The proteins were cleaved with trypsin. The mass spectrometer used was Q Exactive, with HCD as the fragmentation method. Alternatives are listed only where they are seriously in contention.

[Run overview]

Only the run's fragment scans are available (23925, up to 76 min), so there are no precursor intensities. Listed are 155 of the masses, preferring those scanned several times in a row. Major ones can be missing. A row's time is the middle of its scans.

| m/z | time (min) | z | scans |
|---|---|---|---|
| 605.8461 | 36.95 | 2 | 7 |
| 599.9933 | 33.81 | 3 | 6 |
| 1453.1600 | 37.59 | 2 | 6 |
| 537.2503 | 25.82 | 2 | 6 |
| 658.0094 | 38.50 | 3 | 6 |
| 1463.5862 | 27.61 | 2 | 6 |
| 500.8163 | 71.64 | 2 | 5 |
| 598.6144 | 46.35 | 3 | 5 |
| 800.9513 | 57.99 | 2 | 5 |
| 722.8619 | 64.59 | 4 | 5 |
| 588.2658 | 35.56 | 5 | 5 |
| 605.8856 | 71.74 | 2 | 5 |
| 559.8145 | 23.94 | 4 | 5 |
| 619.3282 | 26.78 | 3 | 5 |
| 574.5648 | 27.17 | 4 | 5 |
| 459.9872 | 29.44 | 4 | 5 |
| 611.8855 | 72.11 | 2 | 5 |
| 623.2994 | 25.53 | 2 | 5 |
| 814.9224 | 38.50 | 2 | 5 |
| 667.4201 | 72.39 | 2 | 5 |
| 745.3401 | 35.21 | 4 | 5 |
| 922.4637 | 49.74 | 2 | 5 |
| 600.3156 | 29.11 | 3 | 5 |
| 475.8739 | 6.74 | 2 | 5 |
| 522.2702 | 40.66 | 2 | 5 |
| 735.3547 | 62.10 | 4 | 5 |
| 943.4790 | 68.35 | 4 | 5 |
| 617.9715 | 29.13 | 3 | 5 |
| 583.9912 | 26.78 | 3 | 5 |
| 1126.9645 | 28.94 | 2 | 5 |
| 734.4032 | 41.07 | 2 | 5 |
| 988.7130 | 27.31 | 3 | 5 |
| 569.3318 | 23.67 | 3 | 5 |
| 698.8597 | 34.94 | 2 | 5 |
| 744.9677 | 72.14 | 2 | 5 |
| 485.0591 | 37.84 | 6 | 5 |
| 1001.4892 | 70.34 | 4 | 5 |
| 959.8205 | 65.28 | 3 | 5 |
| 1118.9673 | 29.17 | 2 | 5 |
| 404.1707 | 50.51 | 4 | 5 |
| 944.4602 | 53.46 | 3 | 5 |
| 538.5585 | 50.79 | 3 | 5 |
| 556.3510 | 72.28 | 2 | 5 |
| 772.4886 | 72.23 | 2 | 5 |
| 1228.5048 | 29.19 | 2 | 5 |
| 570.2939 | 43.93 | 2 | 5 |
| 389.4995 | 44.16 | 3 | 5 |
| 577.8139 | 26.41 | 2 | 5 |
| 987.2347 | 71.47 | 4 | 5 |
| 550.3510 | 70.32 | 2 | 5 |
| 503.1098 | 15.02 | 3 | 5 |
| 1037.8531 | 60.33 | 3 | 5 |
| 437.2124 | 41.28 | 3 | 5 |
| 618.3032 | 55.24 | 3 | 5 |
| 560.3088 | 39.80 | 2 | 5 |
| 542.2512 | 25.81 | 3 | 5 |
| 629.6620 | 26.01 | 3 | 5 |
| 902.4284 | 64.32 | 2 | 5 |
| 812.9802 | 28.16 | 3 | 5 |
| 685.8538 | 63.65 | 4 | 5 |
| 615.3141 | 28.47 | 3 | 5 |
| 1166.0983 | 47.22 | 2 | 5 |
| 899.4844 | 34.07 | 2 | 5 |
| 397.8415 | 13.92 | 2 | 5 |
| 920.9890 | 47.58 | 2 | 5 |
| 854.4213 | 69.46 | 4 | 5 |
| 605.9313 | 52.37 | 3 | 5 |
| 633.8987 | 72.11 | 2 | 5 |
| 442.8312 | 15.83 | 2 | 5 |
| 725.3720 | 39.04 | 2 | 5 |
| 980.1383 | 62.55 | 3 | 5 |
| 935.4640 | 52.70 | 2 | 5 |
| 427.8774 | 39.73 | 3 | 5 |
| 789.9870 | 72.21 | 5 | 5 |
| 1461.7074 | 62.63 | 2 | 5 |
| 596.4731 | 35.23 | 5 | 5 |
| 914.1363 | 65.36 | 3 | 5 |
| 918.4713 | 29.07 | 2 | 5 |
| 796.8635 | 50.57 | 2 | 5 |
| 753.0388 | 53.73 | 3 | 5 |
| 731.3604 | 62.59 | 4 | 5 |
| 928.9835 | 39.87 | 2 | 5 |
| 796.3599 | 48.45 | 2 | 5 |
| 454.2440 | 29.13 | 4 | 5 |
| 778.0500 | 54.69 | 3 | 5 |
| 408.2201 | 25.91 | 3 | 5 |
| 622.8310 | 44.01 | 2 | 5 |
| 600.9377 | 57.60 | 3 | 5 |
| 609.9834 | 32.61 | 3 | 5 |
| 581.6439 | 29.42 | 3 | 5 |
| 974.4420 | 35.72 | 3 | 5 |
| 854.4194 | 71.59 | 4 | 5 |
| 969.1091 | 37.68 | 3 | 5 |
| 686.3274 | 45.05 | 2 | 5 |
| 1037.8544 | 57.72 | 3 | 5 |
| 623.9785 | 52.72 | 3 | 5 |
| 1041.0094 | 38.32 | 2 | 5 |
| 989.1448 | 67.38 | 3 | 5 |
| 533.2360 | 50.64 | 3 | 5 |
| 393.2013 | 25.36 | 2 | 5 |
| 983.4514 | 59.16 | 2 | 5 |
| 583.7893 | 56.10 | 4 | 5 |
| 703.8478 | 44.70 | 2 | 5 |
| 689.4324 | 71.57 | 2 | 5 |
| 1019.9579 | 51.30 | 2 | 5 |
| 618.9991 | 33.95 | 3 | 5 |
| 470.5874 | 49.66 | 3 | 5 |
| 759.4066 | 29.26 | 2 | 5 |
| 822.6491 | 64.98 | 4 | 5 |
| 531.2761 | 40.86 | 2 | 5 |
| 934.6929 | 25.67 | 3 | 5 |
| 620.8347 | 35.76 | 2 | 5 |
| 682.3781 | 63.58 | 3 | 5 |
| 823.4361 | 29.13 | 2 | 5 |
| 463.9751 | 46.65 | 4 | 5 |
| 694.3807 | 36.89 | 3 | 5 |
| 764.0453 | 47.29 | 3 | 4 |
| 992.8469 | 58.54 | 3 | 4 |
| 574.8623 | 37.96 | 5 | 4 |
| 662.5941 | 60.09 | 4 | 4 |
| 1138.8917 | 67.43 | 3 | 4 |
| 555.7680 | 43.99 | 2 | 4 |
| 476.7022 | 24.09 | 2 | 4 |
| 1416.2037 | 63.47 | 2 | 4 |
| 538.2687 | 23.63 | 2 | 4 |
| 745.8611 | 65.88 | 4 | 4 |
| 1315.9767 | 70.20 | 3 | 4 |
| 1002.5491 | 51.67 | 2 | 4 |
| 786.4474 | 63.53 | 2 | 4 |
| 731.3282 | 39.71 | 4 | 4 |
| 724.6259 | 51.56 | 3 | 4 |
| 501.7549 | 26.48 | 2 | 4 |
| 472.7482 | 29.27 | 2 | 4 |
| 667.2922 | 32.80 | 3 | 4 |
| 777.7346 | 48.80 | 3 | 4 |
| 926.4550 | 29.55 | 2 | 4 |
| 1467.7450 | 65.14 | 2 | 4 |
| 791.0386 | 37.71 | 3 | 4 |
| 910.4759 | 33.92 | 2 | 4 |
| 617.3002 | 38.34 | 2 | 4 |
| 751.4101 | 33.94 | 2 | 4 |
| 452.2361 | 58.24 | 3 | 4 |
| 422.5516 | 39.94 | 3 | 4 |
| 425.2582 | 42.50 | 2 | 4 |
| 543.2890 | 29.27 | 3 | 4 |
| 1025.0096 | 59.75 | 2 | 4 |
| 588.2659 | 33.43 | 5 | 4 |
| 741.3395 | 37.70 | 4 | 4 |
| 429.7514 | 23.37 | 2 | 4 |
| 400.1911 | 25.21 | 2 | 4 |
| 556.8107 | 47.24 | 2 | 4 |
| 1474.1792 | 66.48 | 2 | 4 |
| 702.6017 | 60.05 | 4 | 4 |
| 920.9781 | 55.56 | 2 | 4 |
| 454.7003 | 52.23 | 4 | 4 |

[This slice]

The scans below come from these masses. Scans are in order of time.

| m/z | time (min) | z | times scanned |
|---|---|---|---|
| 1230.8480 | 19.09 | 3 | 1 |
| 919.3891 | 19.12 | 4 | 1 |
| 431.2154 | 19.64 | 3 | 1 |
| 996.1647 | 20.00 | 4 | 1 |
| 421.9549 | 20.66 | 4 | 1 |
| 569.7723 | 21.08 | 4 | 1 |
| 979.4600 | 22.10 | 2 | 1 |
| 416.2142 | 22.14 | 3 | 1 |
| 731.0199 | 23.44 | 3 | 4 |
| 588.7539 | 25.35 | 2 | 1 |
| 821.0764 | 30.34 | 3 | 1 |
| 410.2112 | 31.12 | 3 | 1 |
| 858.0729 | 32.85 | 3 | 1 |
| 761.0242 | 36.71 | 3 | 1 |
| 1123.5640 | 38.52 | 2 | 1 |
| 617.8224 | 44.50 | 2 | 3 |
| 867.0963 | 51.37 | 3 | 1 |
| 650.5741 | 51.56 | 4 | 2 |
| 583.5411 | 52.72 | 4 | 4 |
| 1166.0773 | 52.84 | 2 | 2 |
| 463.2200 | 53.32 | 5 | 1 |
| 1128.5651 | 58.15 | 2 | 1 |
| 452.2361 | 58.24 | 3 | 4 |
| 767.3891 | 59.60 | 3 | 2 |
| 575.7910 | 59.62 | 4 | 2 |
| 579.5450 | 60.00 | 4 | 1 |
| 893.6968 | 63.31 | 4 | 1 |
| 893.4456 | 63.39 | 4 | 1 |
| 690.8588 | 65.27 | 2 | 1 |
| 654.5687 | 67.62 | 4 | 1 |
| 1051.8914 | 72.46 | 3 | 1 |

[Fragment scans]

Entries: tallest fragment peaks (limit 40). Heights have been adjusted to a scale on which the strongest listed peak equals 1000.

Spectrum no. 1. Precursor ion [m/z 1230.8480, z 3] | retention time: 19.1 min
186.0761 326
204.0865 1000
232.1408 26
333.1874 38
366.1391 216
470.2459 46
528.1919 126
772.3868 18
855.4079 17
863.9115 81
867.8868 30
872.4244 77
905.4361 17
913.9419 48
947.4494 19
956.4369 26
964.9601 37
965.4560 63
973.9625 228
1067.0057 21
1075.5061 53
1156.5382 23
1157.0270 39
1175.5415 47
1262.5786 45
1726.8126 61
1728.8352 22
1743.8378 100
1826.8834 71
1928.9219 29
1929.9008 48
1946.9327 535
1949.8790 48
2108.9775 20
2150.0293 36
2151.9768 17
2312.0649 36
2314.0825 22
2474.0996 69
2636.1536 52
Identified fragments: 232.1408: y2+, 333.1874: y3+, 470.2459: y4+, 772.3868: b7+, 186.0761: HexNAc-H2O oxonium, 204.0865: HexNAc oxonium, 366.1391: HexHexNAc oxonium, 528.1919: Hex2HexNAc oxonium, 872.4244: Y0++, 973.9625: Y1++, 1075.5061: Y2++, 1156.5382: Y3++, 1743.8378: Y0+, 1946.9327: Y1+, 2150.0293: Y2+, 2312.0649: Y3+, 2474.0996: Y4+, 2636.1536: Y5+
Best hit: VLTNQESPYQN(HexNAc4Hex7)HTGR
Match confidence: 0.90

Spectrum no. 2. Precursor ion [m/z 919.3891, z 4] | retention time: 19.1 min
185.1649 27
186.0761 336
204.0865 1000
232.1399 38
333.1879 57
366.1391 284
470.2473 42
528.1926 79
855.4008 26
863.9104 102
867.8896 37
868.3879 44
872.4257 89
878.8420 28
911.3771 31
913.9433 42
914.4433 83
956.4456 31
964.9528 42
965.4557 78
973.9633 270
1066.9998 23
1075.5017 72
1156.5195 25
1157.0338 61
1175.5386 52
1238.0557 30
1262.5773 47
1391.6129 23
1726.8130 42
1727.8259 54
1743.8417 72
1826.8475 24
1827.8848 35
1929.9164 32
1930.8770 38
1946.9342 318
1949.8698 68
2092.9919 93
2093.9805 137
Identified fragments: 232.1399: y2+, 333.1879: y3+, 470.2473: y4+, 185.1649: a2+, 186.0761: HexNAc-H2O oxonium, 204.0865: HexNAc oxonium, 366.1391: HexHexNAc oxonium, 528.1926: Hex2HexNAc oxonium, 872.4257: Y0++, 973.9633: Y1++, 1075.5017: Y2++, 1156.5195: Y3++, 1743.8417: Y0+, 1946.9342: Y1+, 2092.9919: Y1+Fuc+, 2093.9805: Y1+Fuc+ isotope
Best hit: VLTNQESPYQN(HexNAc4Hex6Fuc1)HTGR
Match confidence: 0.90

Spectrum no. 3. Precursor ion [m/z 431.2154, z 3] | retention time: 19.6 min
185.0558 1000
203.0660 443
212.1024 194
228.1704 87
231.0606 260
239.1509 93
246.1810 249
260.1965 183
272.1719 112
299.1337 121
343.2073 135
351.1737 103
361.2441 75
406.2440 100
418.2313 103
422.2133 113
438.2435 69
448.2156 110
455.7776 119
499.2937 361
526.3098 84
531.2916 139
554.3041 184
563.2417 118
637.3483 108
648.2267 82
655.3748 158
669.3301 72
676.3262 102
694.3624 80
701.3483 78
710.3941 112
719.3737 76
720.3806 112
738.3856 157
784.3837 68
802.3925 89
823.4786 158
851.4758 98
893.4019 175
Identified fragments: 260.1965: y2+, 361.2441: y3+, 719.3737: y6+, 438.2435: y7++, 531.2916: y9++, 231.0606: b2+, 655.3748: y6-CH4SO+, 406.2440: y7-CH4SO++, 499.2937: y9-CH4SO++, 203.0660: a2+
Best hit: DDSVRPNM(ox)TLK
Match confidence: 0.99

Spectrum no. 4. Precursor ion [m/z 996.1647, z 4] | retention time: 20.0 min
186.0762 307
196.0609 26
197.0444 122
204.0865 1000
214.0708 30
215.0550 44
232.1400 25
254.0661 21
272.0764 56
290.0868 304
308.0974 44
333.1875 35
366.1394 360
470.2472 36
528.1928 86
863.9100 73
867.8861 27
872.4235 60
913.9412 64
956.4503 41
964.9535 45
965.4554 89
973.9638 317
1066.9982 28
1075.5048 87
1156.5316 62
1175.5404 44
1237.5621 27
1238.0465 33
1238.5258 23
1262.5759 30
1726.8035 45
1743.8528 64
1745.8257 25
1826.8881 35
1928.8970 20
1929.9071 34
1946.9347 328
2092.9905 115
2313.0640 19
Identified fragments: 232.1400: y2+, 333.1875: y3+, 470.2472: y4+, 186.0762: HexNAc-H2O oxonium, 204.0865: HexNAc oxonium, 290.0868: NeuGc-H2O oxonium, 308.0974: NeuGc oxonium, 366.1394: HexHexNAc oxonium, 528.1928: Hex2HexNAc oxonium, 872.4235: Y0++, 973.9638: Y1++, 1075.5048: Y2++, 1156.5316: Y3++, 1237.5621: Y4++, 1743.8528: Y0+, 1946.9347: Y1+, 2092.9905: Y1+Fuc+
Best hit: VLTNQESPYQN(HexNAc4Hex6Fuc1NeuGc1)HTGR
Match confidence: 0.90

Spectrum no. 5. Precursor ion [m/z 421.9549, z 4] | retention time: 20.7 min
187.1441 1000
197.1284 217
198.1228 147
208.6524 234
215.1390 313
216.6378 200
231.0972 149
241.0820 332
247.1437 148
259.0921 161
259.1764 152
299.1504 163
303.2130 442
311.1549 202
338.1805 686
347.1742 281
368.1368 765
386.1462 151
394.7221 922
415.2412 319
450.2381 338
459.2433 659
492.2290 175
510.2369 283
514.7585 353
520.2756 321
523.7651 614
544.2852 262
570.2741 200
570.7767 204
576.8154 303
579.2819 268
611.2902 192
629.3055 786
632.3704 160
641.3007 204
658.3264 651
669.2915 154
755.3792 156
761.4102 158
Identified fragments: 216.6378: y3++, 338.1805: y5++, 394.7221: y6++, 459.2433: y7++, 523.7651: y8++, 347.1742: b3+, 510.2369: b4+, 415.2412: y3-NH3+, 544.2852: y4-NH3+, 658.3264: y5-NH3+, 450.2381: y7-H2O++, 514.7585: y8-H2O++, 579.2819: y9-H2O++, 198.1228: b2-H2O+, 492.2290: b4-H2O+, 231.0972: internal ET, 241.0820: internal EE-H2O, 259.0921: internal EE
Best hit: KSMYEEEINETRR
Match confidence: 0.99

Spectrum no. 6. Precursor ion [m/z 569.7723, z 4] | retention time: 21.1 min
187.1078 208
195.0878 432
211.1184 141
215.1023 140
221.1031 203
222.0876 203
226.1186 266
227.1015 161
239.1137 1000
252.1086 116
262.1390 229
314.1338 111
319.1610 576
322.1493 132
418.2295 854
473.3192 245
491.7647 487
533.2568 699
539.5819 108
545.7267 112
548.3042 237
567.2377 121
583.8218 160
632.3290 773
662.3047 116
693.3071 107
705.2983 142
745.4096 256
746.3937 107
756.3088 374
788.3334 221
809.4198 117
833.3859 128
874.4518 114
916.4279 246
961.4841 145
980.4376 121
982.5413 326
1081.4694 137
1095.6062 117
Identified fragments: 262.1390: y2+, 319.1610: y3+, 418.2295: y4+, 533.2568: y5+, 632.3290: y6+, 745.4096: y7+, 874.4518: y8+, 961.4841: y9+, 239.1137: b2+, 545.7267: b9++, 221.1031: b2-H2O+, 322.1493: b3-CH4SO+, 693.3071: b12-NH3++, 211.1184: a2+, 187.1078: internal VD-CO, 215.1023: internal VD, 314.1338: internal PSE
Best hit: THM(ox)SSC(cam)RVDKPSEIVDVGDK
Match confidence: 0.99

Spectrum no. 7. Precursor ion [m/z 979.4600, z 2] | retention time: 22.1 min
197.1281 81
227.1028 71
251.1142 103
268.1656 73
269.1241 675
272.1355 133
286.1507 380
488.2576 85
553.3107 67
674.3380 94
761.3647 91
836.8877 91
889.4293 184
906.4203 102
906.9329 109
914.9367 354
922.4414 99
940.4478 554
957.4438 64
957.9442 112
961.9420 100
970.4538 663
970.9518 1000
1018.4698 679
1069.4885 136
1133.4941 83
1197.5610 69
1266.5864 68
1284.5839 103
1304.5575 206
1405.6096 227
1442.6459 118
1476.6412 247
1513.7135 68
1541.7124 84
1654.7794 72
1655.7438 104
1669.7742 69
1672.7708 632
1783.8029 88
Identified fragments: 488.2576: y4+, 674.3380: y5+, 761.3647: y6+, 889.4293: y7+, 1018.4698: y8+, 1133.4941: y9+, 1304.5575: y11+, 1405.6096: y12+, 1476.6412: y13+, 1672.7708: y15+, 836.8877: y15++, 914.9367: y16++, 286.1507: b2+, 553.3107: b5+, 940.4478: b9+, 1069.4885: b10+, 1197.5610: b11+, 1284.5839: b12+, 1541.7124: b14+, 1669.7742: b15+, 1783.8029: b16+, 272.1355: y2-NH3+, 1655.7438: y15-NH3+, 906.4203: y16-NH3++, 269.1241: b2-NH3+, 922.4414: b9-H2O+, 1513.7135: a14+, 970.4538: prec-H2O++, 970.9518: prec-NH3++, 197.1281: internal PV, 268.1656: internal PVA
Best hit: ERPVATGNDEQSWAQNR
Match confidence: 0.99

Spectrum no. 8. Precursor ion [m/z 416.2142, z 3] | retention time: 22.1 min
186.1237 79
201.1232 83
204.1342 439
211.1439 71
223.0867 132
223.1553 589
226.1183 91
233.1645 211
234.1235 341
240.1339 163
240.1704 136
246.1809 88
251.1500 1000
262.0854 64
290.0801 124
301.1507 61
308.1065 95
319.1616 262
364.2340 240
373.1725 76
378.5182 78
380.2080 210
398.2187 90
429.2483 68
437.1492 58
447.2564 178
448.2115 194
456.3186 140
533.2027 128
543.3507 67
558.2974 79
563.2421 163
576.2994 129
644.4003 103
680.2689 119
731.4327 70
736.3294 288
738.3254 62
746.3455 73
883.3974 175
Identified fragments: 204.1342: y2+, 319.1616: y3+, 447.2564: y4+, 576.2994: y5+, 736.3294: y6+, 883.3974: y7+, 378.5182: y9+++, 251.1500: b2+, 364.2340: b3+, 186.1237: y2-H2O+, 301.1507: y3-H2O+, 429.2483: y4-H2O+, 223.1553: a2+, 262.0854: internal C(cam)E-CO, 290.0801: internal C(cam)E, 308.1065: internal FC(cam), 373.1725: internal EKD, 398.2187: internal HLF, 437.1492: internal FC(cam)E, 533.2027: internal C(cam)EKD
Best hit: LHLFC(cam)EKDGK
Match confidence: 0.99
Probable co-eluting peptide: TSTSPIVK, charge 2, m/z 416.74; its peaks: 246.1809: y2+, 456.3186: y4+, 543.3507: y5+, 644.4003: y6+, 731.4327: y7+

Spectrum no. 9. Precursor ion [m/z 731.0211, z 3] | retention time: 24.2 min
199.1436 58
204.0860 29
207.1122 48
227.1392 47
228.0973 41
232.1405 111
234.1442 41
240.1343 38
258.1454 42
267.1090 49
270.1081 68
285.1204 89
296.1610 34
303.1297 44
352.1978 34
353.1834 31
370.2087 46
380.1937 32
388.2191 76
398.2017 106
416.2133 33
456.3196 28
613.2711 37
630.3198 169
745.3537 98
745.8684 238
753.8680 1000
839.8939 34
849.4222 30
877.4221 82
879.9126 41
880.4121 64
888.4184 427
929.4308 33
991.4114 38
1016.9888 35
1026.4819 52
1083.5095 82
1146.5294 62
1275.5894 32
Identified fragments: 232.1405: y2+, 630.3198: y6+, 929.4308: y9+, 1026.4819: y10+, 1083.5095: y11+, 753.8680: y15++, 839.8939: y17++, 888.4184: y18++, 1016.9888: y21++, 303.1297: b4+, 416.2133: b5+, 745.3537: y15-NH3++, 879.9126: y18-NH3++, 228.0973: b3-H2O+, 285.1204: b4-H2O+, 398.2017: b5-H2O+, 388.2191: a5+, 240.1343: internal SGL-H2O, 258.1454: internal SGL, 270.1081: internal PGD, 880.4121: y18-NH3++ isotope
Best hit: GTSGLPGDP(ox)GPRGPP(ox)GEP(ox)GVEGR
Match confidence: 0.35

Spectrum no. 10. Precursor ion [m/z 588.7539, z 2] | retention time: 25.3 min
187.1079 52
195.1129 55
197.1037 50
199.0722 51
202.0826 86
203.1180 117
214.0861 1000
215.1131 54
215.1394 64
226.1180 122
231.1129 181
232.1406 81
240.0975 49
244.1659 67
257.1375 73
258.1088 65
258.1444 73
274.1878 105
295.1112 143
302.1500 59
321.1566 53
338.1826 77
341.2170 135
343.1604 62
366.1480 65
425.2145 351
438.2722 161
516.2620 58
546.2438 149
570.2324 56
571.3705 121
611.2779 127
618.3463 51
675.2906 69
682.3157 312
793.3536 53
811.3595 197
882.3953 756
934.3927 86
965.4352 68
Identified fragments: 338.1826: y2+, 425.2145: y3+, 611.2779: y5+, 682.3157: y6+, 811.3595: y7+, 882.3953: y8+, 295.1112: b2+, 366.1480: b3+, 321.1566: y2-NH3+, 793.3536: y7-H2O+, 965.4352: y9-CH4SO+, 231.1129: b2-CH4SO+, 302.1500: b3-CH4SO+, 258.1088: internal AAD, 343.1604: internal AEAA
Best hit: FM(ox)AEAADSYR
Match confidence: 0.99

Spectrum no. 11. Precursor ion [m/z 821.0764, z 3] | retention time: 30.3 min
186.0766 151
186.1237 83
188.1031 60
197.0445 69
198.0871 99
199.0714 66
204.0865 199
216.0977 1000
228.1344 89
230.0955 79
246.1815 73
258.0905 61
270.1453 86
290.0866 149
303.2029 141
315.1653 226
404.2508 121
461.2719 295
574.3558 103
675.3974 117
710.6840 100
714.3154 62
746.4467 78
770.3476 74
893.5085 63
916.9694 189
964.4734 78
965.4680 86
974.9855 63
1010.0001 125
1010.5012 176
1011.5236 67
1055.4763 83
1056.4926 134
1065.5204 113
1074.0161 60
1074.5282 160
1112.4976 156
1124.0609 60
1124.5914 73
Identified fragments: none made
Best hit: no peptide assigned

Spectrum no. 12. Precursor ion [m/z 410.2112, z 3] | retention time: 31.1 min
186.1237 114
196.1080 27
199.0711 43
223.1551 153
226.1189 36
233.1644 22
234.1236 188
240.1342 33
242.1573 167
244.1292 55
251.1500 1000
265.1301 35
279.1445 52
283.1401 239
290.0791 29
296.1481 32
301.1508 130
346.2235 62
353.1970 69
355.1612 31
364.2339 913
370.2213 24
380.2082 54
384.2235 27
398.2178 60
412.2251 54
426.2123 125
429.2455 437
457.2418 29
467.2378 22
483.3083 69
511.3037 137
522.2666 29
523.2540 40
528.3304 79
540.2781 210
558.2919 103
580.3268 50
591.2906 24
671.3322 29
Compared with scan 8, the neutral mass is about 18.01 Da lighter. Shared peaks include that scan's b2+ and b3+. Shifted by that mass: scan 8's y3+ to 301.1508, y4+ to 429.2455, y5+ to 558.2919.
Identified fragments: 301.1508: y3+, 429.2455: y4+, 558.2919: y5+, 251.1500: b2+, 364.2339: b3+, 511.3037: b4+, 671.3322: b5+, 186.1237: y2-H2O+, 283.1401: y3-H2O+, 540.2781: y5-H2O+, 346.2235: b3-H2O+, 223.1551: a2+, 483.3083: a4+, 226.1189: internal KD(-h2o), 290.0791: internal C(cam)E, 355.1612: internal EKD(-h2o), 398.2178: internal HLF
Best hit: LHLFC(cam)EKD(-h2o)GK
Match confidence: 0.55

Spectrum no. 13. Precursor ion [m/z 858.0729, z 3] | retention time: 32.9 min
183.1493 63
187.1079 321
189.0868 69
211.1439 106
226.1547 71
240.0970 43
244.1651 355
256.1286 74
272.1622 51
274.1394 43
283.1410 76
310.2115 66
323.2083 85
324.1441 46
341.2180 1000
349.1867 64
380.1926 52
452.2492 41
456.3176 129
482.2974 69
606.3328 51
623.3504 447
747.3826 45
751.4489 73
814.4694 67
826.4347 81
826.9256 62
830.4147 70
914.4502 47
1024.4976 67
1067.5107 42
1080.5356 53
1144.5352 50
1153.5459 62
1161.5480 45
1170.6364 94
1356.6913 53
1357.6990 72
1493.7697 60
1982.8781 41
Identified fragments: 244.1651: y2+, 341.2180: y3+, 623.3504: y6+, 751.4489: y7+, 1170.6364: y10+, 1356.6913: y11+, 1493.7697: y12+, 747.3826: y12++, 187.1079: b2+, 274.1394: b3+, 226.1547: y2-H2O+, 323.2083: y3-H2O+, 452.2492: y4-NH3+, 606.3328: y6-NH3+, 256.1286: b3-H2O+, 189.0868: internal ST, 283.1410: internal PGQ, 324.1441: internal HW, 380.1926: internal PGQP, 1357.6990: y11+ isotope
Best hit: SVSTSGYSYM(ox)HWYQQKPGQPPK
Match confidence: 0.90

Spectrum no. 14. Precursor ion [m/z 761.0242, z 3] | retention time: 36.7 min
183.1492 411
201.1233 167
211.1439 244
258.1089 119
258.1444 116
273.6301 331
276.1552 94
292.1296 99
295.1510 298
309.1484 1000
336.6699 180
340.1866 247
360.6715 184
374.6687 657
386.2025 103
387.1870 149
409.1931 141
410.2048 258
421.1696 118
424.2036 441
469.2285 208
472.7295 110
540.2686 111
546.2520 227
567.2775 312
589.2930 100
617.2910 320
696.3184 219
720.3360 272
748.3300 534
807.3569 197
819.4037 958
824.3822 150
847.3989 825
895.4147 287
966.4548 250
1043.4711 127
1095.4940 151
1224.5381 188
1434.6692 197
Identified fragments: 276.1552: y2+, 567.2775: y4+, 696.3184: y5+, 824.3822: y6+, 895.4147: y7+, 966.4548: y8+, 1095.4940: y9+, 1224.5381: y10+, 1434.6692: y12+, 409.1931: b3+, 546.2520: b4+, 273.6301: b4++, 617.2910: b5+, 309.1484: b5++, 748.3300: b6+, 374.6687: b6++, 847.3989: b7+, 424.2036: b7++, 472.7295: b8++, 258.1444: y2-H2O+, 386.2025: y3-H2O+, 387.1870: y3-NH3+, 807.3569: y6-NH3+, 589.2930: a5+, 720.3360: a6+, 819.4037: a7+, 183.1492: internal PL-CO, 211.1439: internal PL, 258.1089: internal QE, 292.1296: internal YQ, 340.1866: internal PLE, 421.1696: internal QEY, 469.2285: internal PLEE, 540.2686: internal PLEEA
Best hit: HRDHAMVPLEEAAQEYQEK
Match confidence: 0.90

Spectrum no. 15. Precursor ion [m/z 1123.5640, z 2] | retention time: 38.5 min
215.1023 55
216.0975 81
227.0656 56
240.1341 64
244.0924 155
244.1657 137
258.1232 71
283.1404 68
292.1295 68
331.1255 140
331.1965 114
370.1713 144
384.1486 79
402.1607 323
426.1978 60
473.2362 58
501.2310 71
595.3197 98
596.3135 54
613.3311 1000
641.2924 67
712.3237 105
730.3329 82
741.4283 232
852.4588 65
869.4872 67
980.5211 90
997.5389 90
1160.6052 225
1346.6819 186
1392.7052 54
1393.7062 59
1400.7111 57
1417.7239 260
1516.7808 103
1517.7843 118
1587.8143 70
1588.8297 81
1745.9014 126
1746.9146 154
Identified fragments: 244.1657: y2+, 331.1965: y3+, 613.3311: y6+, 741.4283: y7+, 869.4872: y8+, 997.5389: y9+, 1160.6052: y10+, 1346.6819: y11+, 1417.7239: y12+, 1516.7808: y13+, 1587.8143: y14+, 1745.9014: y16+, 402.1607: b4+, 501.2310: b5+, 730.3329: b8+, 595.3197: y6-H2O+, 596.3135: y6-NH3+, 852.4588: y8-NH3+, 980.5211: y9-NH3+, 1400.7111: y12-NH3+, 384.1486: b4-H2O+, 641.2924: b7-H2O+, 712.3237: b8-H2O+, 473.2362: a5+, 215.1023: internal DV, 216.0975: internal SQ, 244.0924: internal QD, 258.1232: internal AW, 283.1404: internal PGQ, 292.1295: internal YQ, 331.1255: internal SQD, 370.1713: internal PGQS, 1517.7843: y13+ isotope, 1588.8297: y14+ isotope, 1746.9146: y16+ isotope
Best hit: ASQDVGTAVAWYQQKPGQSPK
Match confidence: 0.99

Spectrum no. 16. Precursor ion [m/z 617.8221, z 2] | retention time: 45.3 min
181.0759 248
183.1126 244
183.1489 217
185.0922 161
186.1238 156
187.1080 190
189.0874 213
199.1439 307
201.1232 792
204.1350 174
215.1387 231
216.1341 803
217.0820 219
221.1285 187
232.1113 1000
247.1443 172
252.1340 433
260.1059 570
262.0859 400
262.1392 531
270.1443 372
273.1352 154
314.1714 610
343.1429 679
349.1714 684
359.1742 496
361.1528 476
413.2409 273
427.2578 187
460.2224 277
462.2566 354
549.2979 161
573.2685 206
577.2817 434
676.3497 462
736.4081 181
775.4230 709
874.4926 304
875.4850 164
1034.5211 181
Identified fragments: 262.1392: y2+, 349.1714: y3+, 462.2566: y4+, 577.2817: y5+, 676.3497: y6+, 775.4230: y7+, 874.4926: y8+, 1034.5211: y9+, 201.1232: b2+, 361.1528: b3+, 460.2224: b4+, 183.1126: b2-H2O+, 343.1429: b3-H2O+, 199.1439: internal VV, 216.1341: internal SK, 232.1113: internal C(cam)V-CO, 260.1059: internal C(cam)V, 262.0859: internal TC(cam), 314.1714: internal VVD, 359.1742: internal C(cam)VV, 413.2409: internal VVVD, 427.2578: internal VVDI
Best hit: VTC(cam)VVVDISKD
Match confidence: 0.99

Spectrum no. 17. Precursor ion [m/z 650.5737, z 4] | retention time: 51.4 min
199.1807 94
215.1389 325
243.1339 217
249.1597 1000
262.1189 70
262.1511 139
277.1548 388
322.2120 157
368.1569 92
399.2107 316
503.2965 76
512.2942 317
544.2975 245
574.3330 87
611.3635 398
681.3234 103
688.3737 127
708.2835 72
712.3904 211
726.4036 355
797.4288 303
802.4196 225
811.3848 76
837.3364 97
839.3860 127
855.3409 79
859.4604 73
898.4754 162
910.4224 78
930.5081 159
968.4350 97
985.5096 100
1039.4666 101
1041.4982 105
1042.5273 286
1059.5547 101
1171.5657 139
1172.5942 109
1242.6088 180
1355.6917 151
Identified fragments: 262.1511: y2+, 399.2107: y3+, 512.2942: y4+, 611.3635: y5+, 797.4288: y7+, 898.4754: y8+, 985.5096: y9+, 1042.5273: y10+, 1171.5657: y11+, 1242.6088: y12+, 1355.6917: y13+, 277.1548: b2+, 249.1597: a2+, 215.1389: internal LE-CO, 243.1339: internal LE, 368.1569: internal ETH
Best hit: YLLEGTAETHELAEGSTADVLHSR
Match confidence: 0.99

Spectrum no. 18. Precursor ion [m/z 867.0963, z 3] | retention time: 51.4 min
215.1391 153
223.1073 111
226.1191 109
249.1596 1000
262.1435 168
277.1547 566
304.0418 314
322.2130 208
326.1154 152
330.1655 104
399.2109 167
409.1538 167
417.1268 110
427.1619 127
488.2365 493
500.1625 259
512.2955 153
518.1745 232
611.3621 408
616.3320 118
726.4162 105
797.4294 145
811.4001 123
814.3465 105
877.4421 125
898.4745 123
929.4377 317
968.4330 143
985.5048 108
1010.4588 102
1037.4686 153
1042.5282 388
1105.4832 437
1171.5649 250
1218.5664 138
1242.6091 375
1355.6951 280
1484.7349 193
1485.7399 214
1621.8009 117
The same neutral mass as scan 17, in a different charge state and at about the same time. Shared peaks include scan 17's y5+, y7+, y8+, y9+, y10+, y11+, y12+ and y13+.
Identified fragments: 399.2109: y3+, 512.2955: y4+, 611.3621: y5+, 797.4294: y7+, 898.4745: y8+, 985.5048: y9+, 1042.5282: y10+, 1171.5649: y11+, 1242.6091: y12+, 1355.6951: y13+, 1484.7349: y14+, 1621.8009: y15+, 811.4001: y15++, 277.1547: b2+, 877.4421: b8+, 249.1596: a2+, 1485.7399: y14+ isotope
Best hit: YLLEGTAETHELAEGSTADVLHSR
Match confidence: 0.99

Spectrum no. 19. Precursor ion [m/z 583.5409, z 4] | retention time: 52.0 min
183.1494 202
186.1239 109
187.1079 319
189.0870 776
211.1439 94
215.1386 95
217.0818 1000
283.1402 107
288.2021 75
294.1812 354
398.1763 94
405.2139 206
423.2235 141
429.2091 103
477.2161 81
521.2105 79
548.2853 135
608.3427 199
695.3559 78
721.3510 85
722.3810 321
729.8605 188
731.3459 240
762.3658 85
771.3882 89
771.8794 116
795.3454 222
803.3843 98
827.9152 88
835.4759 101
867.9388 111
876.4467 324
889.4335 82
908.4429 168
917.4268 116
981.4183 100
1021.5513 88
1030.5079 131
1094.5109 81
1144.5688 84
Identified fragments: 294.1812: y2+, 423.2235: y3+, 608.3427: y5+, 722.3810: y6+, 835.4759: y7+, 1021.5513: y8+, 729.8605: y11++, 803.3843: y12++, 908.4429: y14++, 187.1079: b2+, 405.2139: y3-H2O+, 721.3510: y11-NH3++, 876.4467: y14-CH4SO++, 429.2091: internal NGKE, 795.3454: internal PIM(ox)H(cam)QD
Best hit: SVSELPIM(ox)H(cam)QDWLNGKEFK
Match confidence: 0.45
Could also be: SVSELPIM(ox)HQD(cam)WLNGKEFK, 0.30
Localization is not certain.

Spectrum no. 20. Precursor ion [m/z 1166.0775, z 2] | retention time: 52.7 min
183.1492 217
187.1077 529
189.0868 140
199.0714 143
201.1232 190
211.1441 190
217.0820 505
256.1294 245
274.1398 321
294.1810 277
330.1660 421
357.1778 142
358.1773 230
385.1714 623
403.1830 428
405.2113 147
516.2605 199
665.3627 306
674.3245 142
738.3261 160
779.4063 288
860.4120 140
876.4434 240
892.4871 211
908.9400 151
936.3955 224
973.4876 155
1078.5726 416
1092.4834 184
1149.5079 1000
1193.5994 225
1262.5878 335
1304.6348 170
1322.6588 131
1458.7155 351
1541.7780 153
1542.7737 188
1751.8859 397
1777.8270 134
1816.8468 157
Identified fragments: 294.1810: y2+, 665.3627: y5+, 779.4063: y6+, 892.4871: y7+, 1078.5726: y8+, 1193.5994: y9+, 1458.7155: y11+, 187.1077: b2+, 274.1398: b3+, 403.1830: b4+, 405.2113: y3-H2O+, 1304.6348: y10-NH3+, 1751.8859: y14-CH4SO+, 256.1294: b3-H2O+, 385.1714: b4-H2O+, 183.1492: internal LP-CO, 189.0868: internal SE-CO, 199.0714: internal SE-H2O, 211.1441: internal LP, 217.0820: internal SE, 330.1660: internal SEL, 358.1773: internal PIM(ox), 738.3261: internal PIM(ox)HQD
Best hit: SVSELPIM(ox)HQDWLNGK(cam)EFK
Match confidence: 0.70

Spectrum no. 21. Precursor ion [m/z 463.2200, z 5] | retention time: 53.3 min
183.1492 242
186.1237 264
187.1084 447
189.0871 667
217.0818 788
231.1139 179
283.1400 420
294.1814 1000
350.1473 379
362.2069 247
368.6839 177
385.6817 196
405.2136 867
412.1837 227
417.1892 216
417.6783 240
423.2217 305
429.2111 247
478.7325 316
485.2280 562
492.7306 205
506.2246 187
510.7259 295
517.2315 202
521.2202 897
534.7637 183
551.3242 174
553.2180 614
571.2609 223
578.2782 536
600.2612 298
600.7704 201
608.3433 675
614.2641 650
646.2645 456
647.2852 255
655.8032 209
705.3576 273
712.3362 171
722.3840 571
Identified fragments: 294.1814: y2+, 423.2217: y3+, 551.3242: y4+, 608.3433: y5+, 722.3840: y6+, 187.1084: b2+, 646.2645: b11++, 405.2136: y3-H2O+, 705.3576: y6-NH3+, 429.2111: internal NGKE
Best hit: SVSELPIM(ox)HQDWLNGKEFK plus a potassium ion in place of a proton (+37.956 Da), site not determined
Match confidence: 0.35

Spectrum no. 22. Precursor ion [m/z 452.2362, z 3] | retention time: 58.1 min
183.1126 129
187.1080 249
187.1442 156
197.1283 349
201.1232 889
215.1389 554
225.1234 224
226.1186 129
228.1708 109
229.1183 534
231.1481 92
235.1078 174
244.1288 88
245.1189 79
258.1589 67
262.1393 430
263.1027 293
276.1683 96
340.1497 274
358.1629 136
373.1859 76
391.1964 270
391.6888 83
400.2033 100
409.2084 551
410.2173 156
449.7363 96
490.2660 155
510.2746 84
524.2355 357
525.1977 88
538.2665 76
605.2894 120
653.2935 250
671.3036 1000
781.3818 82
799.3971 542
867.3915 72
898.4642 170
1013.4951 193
Identified fragments: 262.1393: y2+, 409.2084: y3+, 524.2355: y4+, 671.3036: y5+, 799.3971: y6+, 400.2033: y6++, 898.4642: y7+, 449.7363: y7++, 1013.4951: y8+, 229.1183: b2+, 244.1288: y2-H2O+, 391.1964: y3-H2O+, 653.2935: y5-H2O+, 781.3818: y6-H2O+, 391.6888: y6-NH3++, 201.1232: a2+, 228.1708: internal VK, 235.1078: internal FD-CO, 263.1027: internal FD, 276.1683: internal KF, 340.1497: internal ELD-H2O, 358.1629: internal ELD, 490.2660: internal DVKF, 525.1977: internal FDFD, 538.2665: internal KFDF
Best hit: VELDVKFDFDK
Match confidence: 0.99

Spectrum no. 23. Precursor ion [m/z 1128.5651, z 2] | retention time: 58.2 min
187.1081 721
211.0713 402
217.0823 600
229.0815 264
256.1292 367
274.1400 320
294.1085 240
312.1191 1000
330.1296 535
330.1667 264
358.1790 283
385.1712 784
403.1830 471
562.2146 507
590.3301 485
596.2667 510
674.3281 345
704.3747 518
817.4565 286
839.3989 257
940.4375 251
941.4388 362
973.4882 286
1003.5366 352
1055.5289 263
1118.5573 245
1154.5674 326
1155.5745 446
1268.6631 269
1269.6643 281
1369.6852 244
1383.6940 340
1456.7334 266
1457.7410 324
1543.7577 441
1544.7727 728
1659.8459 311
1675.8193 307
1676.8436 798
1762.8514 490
Identified fragments: 590.3301: y5+, 704.3747: y6+, 817.4565: y7+, 1003.5366: y8+, 1118.5573: y9+, 1383.6940: y11+, 187.1081: b2+, 274.1400: b3+, 403.1830: b4+, 256.1292: b3-H2O+, 385.1712: b4-H2O+, 330.1667: internal SEL, 358.1790: internal PIM(ox)
Best hit: SVSELPIM(ox)HQDWLNGKE(-h2o)FK
Match confidence: 0.75

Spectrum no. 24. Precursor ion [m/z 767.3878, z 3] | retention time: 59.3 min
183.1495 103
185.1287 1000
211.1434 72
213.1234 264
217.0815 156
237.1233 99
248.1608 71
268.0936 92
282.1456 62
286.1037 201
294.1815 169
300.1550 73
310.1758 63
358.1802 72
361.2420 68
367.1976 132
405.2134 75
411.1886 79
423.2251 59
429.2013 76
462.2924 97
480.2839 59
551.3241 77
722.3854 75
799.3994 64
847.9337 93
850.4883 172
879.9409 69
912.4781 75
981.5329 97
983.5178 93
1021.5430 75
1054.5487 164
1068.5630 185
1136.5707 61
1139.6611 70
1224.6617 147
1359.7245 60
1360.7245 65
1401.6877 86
Identified fragments: 294.1815: y2+, 423.2251: y3+, 551.3241: y4+, 722.3854: y6+, 1021.5430: y8+, 1136.5707: y9+, 1401.6877: y11+, 879.9409: y14++, 213.1234: b2+, 300.1550: b3+, 429.2013: b4+, 405.2134: y3-H2O+, 847.9337: y14-CH4SO++, 282.1456: b3-H2O+, 411.1886: b4-H2O+, 185.1287: a2+, 183.1495: internal LP-CO, 211.1434: internal LP, 217.0815: internal SE, 358.1802: internal PIM(ox)
Best hit: (+26)-SVSELPIM(ox)HQDWLNGKEFK
Match confidence: 0.80

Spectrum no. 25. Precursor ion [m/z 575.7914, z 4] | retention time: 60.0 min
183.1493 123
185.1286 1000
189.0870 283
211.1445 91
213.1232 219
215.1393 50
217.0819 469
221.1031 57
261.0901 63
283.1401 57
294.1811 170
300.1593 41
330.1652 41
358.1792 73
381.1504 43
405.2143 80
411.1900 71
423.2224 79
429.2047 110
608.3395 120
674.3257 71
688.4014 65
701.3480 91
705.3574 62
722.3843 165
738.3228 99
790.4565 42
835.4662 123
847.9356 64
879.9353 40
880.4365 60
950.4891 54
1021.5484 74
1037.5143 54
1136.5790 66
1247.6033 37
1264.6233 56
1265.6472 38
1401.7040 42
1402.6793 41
Identified fragments: 294.1811: y2+, 423.2224: y3+, 608.3395: y5+, 722.3843: y6+, 835.4662: y7+, 1021.5484: y8+, 1136.5790: y9+, 1264.6233: y10+, 1401.7040: y11+, 701.3480: y11++, 879.9353: y14++, 213.1232: b2+, 300.1593: b3+, 405.2143: y3-H2O+, 705.3574: y6-NH3+, 1247.6033: y10-NH3+, 847.9356: y14-CH4SO++, 411.1900: b4-H2O+, 185.1286: a2+, 183.1493: internal LP-CO, 189.0870: internal SE-CO, 211.1445: internal LP, 217.0819: internal SE, 330.1652: internal SEL, 358.1792: internal PIM(ox), 381.1504: internal HQD, 738.3228: internal PIM(ox)HQD, 880.4365: y14++ isotope
Best hit: (+26)-SVSELPIM(ox)HQDWLNGKEFK
Match confidence: 0.75

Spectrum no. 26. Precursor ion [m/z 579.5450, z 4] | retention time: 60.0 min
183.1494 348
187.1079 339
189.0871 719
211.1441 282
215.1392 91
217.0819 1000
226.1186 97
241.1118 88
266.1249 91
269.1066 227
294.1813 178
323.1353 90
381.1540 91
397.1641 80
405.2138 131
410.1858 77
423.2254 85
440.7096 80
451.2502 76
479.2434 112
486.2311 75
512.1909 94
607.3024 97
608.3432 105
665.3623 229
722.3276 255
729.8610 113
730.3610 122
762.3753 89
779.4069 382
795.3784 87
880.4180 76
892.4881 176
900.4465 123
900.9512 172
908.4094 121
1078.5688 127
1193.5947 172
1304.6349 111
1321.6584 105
Identified fragments: 294.1813: y2+, 423.2254: y3+, 608.3432: y4+, 665.3623: y5+, 779.4069: y6+, 892.4881: y7+, 1078.5688: y8+, 1193.5947: y9+, 1321.6584: y10+, 729.8610: y11++, 795.3784: y12++, 900.4465: y14++, 187.1079: b2+, 405.2138: y3-H2O+, 762.3753: y6-NH3+, 1304.6349: y10-NH3+, 381.1540: internal HQD, 397.1641: internal MHQ, 479.2434: internal PIMH, 486.2311: internal NGK(cam)E, 512.1909: internal MHQD, 607.3024: internal PIMHQ, 722.3276: internal PIMHQD, 730.3610: y11++ isotope, 900.9512: y14++ isotope
Best hit: SVSELPIMHQDWLNGK(cam)EFK
Match confidence: 0.90

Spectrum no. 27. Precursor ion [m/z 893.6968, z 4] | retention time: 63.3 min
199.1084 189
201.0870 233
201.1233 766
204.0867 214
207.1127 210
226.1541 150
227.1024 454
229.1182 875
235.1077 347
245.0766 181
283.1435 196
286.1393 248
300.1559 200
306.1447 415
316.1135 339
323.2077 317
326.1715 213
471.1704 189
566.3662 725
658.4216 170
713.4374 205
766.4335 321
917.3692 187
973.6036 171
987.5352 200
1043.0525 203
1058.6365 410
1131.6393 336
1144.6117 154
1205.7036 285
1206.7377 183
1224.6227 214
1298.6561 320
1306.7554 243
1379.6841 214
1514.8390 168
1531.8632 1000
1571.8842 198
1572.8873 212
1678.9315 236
Identified fragments: 658.4216: y5+, 1058.6365: y10+, 1205.7036: y11+, 1306.7554: y12+, 229.1182: b2+, 300.1559: b3+, 201.1233: a2+, 286.1393: internal DLG, 306.1447: internal TFG, 316.1135: internal AED, 471.1704: internal YC(cam)F
Best hit: VEAEDLGVYYC(cam)FQGSHFPYTFGGGTKLEIKR picked at isotope +3
Match confidence: 0.60

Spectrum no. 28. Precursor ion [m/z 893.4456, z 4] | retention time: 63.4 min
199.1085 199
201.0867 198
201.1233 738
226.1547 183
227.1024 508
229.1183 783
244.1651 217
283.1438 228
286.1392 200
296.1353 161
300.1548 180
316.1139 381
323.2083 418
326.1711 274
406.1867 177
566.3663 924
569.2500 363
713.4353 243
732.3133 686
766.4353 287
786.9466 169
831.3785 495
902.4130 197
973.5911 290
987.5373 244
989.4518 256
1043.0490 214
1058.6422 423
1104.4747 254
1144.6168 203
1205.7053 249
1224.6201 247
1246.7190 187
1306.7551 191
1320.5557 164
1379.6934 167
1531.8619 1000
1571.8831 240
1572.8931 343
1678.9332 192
Identified fragments: 1058.6422: y10+, 1205.7053: y11+, 1306.7551: y12+, 229.1183: b2+, 300.1548: b3+, 201.1233: a2+
Best hit: VEAEDLGVYYC(cam)FQGSHFPYTFGGGTKLEIKR picked at isotope +2
Match confidence: 0.60

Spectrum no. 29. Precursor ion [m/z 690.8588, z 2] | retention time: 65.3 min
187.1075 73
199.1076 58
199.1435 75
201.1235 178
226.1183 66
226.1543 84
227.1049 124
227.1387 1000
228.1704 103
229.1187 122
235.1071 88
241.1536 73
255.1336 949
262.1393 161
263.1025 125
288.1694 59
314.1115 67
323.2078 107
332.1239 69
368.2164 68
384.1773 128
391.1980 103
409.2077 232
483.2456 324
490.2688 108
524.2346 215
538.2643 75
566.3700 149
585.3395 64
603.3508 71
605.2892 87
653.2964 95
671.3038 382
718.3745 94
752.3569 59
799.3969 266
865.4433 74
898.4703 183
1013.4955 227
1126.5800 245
Against scan 22, this peptide measures about 26.02 Da heavier. Shared peaks include scan 22's y2+, y3+, y4+, y5+, y6+, y7+ and y8+. Shifted by that mass: that scan's b2+ to 255.1336.
Identified fragments: 262.1393: y2+, 409.2077: y3+, 524.2346: y4+, 671.3038: y5+, 799.3969: y6+, 898.4703: y7+, 1013.4955: y8+, 1126.5800: y9+, 255.1336: b2+, 368.2164: b3+, 483.2456: b4+, 391.1980: y3-H2O+, 653.2964: y5-H2O+, 227.1387: a2+, 201.1235: internal LD-CO, 228.1704: internal VK, 229.1187: internal LD, 235.1071: internal FD-CO, 263.1025: internal FD, 490.2688: internal DVKF, 538.2643: internal KFDF
Best hit: (+26)-VELDVKFDFDK
Match confidence: 0.90

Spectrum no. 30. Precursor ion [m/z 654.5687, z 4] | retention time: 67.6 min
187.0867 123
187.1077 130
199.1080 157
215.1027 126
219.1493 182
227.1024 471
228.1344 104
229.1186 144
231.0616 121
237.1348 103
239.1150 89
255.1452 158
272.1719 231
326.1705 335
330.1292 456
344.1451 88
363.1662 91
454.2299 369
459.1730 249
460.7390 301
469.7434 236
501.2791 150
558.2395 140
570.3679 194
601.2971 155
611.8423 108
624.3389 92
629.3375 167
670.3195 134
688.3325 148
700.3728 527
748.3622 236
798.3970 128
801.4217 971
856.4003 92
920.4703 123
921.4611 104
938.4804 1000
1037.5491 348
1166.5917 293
Identified fragments: 272.1719: y2+, 501.2791: y4+, 629.3375: y5+, 700.3728: y6+, 801.4217: y7+, 938.4804: y8+, 469.7434: y8++, 1037.5491: y9+, 1166.5917: y10+, 748.3622: y13++, 227.1024: b2+, 326.1705: b3+, 454.2299: b4+, 601.2971: b5+, 688.3325: b6+, 255.1452: y2-NH3+, 920.4703: y8-H2O+, 921.4611: y8-NH3+, 460.7390: y8-H2O++, 670.3195: b6-H2O+, 856.4003: b7-H2O+, 199.1080: a2+, 187.1077: internal VD-CO, 215.1027: internal VD, 228.1344: internal VQ, 229.1186: internal EV, 231.0616: internal DD, 237.1348: internal VH, 239.1150: internal HT, 330.1292: internal VDD, 344.1451: internal DVE, 363.1662: internal QFS, 459.1730: internal DDVE
Best hit: PEVQFSWFVDDVEVHTAQTQPR
Match confidence: 0.99

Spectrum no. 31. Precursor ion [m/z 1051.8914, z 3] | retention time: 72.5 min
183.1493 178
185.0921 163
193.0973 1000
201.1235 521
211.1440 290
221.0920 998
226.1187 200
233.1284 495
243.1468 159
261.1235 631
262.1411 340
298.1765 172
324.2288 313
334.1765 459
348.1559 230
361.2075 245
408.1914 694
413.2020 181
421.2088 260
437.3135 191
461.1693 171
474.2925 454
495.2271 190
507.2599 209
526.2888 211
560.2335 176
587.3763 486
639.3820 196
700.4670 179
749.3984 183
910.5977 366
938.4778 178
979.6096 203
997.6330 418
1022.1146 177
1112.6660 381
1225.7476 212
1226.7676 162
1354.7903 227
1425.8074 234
Identified fragments: 262.1411: y2+, 361.2075: y3+, 474.2925: y4+, 587.3763: y5+, 700.4670: y6+, 910.5977: y8+, 997.6330: y9+, 1112.6660: y10+, 1225.7476: y11+, 1354.7903: y12+, 1425.8074: y13+, 221.0920: b2+, 334.1765: b3+, 421.2088: b4+, 979.6096: y9-H2O+, 193.0973: a2+, 183.1493: internal PL-CO, 185.0921: internal SP, 201.1235: internal LS, 211.1440: internal PL, 233.1284: internal PY-CO, 261.1235: internal PY, 298.1765: internal LSP, 324.2288: internal PLI, 348.1559: internal SPY, 408.1914: internal PYF, 413.2020: internal LDSP, 437.3135: internal PLIL, 495.2271: internal SPYF, 507.2599: internal PYFV
Best hit: GYLSPYFVN(deam)KPETMVAELDSPLILLVDK picked at isotope +1
Match confidence: 0.70
Could also be: GYLSPYFVNKPETMVAELDSPLILLVDK picked at isotope +2, 0.20
Deamidation and a 13C precursor both add about 1 Da.

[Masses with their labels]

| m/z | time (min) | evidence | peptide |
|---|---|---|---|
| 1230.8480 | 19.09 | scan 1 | VLTNQESPYQN(HexNAc4Hex7)HTGR |
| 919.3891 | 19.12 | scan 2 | VLTNQESPYQN(HexNAc4Hex6Fuc1)HTGR |
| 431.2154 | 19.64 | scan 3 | DDSVRPNM(ox)TLK |
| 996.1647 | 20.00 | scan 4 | VLTNQESPYQN(HexNAc4Hex6Fuc1NeuGc1)HTGR |
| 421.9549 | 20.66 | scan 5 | KSMYEEEINETRR |
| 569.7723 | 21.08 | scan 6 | THM(ox)SSC(cam)RVDKPSEIVDVGDK |
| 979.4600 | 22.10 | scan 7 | ERPVATGNDEQSWAQNR |
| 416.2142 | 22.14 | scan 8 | LHLFC(cam)EKDGK |
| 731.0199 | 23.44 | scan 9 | GTSGLPGDP(ox)GPRGPP(ox)GEP(ox)GVEGR (only a guess) |
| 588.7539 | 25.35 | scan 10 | FM(ox)AEAADSYR |
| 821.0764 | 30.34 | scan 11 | not assigned |
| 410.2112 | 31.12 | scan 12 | LHLFC(cam)EKD(-h2o)GK (uncertain) |
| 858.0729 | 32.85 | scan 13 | SVSTSGYSYM(ox)HWYQQKPGQPPK |
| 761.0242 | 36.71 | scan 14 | HRDHAMVPLEEAAQEYQEK |
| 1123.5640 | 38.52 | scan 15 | ASQDVGTAVAWYQQKPGQSPK |
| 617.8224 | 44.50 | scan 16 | VTC(cam)VVVDISKD |
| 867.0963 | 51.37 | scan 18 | YLLEGTAETHELAEGSTADVLHSR |
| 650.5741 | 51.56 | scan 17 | YLLEGTAETHELAEGSTADVLHSR |
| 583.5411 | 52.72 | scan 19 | SVSELPIM(ox)H(cam)QDWLNGKEFK (only a guess) |
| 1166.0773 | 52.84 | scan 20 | SVSELPIM(ox)HQDWLNGK(cam)EFK (uncertain) |
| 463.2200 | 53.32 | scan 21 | SVSELPIM(ox)HQDWLNGKEFK with a potassium ion in place of a proton (+37.956 Da); the site is not settled (only a guess) |
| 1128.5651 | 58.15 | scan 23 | SVSELPIM(ox)HQDWLNGKE(-h2o)FK (uncertain) |
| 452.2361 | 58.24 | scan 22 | VELDVKFDFDK |
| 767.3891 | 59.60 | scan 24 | (+26)-SVSELPIM(ox)HQDWLNGKEFK (uncertain) |
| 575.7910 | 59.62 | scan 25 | (+26)-SVSELPIM(ox)HQDWLNGKEFK (uncertain) |
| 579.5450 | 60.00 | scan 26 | SVSELPIMHQDWLNGK(cam)EFK |
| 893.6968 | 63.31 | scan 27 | VEAEDLGVYYC(cam)FQGSHFPYTFGGGTKLEIKR picked at isotope +3 (uncertain) |
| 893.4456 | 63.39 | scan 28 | VEAEDLGVYYC(cam)FQGSHFPYTFGGGTKLEIKR picked at isotope +2 (uncertain) |
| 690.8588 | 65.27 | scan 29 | (+26)-VELDVKFDFDK |
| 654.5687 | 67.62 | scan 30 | PEVQFSWFVDDVEVHTAQTQPR |
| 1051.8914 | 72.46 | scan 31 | GYLSPYFVN(deam)KPETMVAELDSPLILLVDK picked at isotope +1 (uncertain) |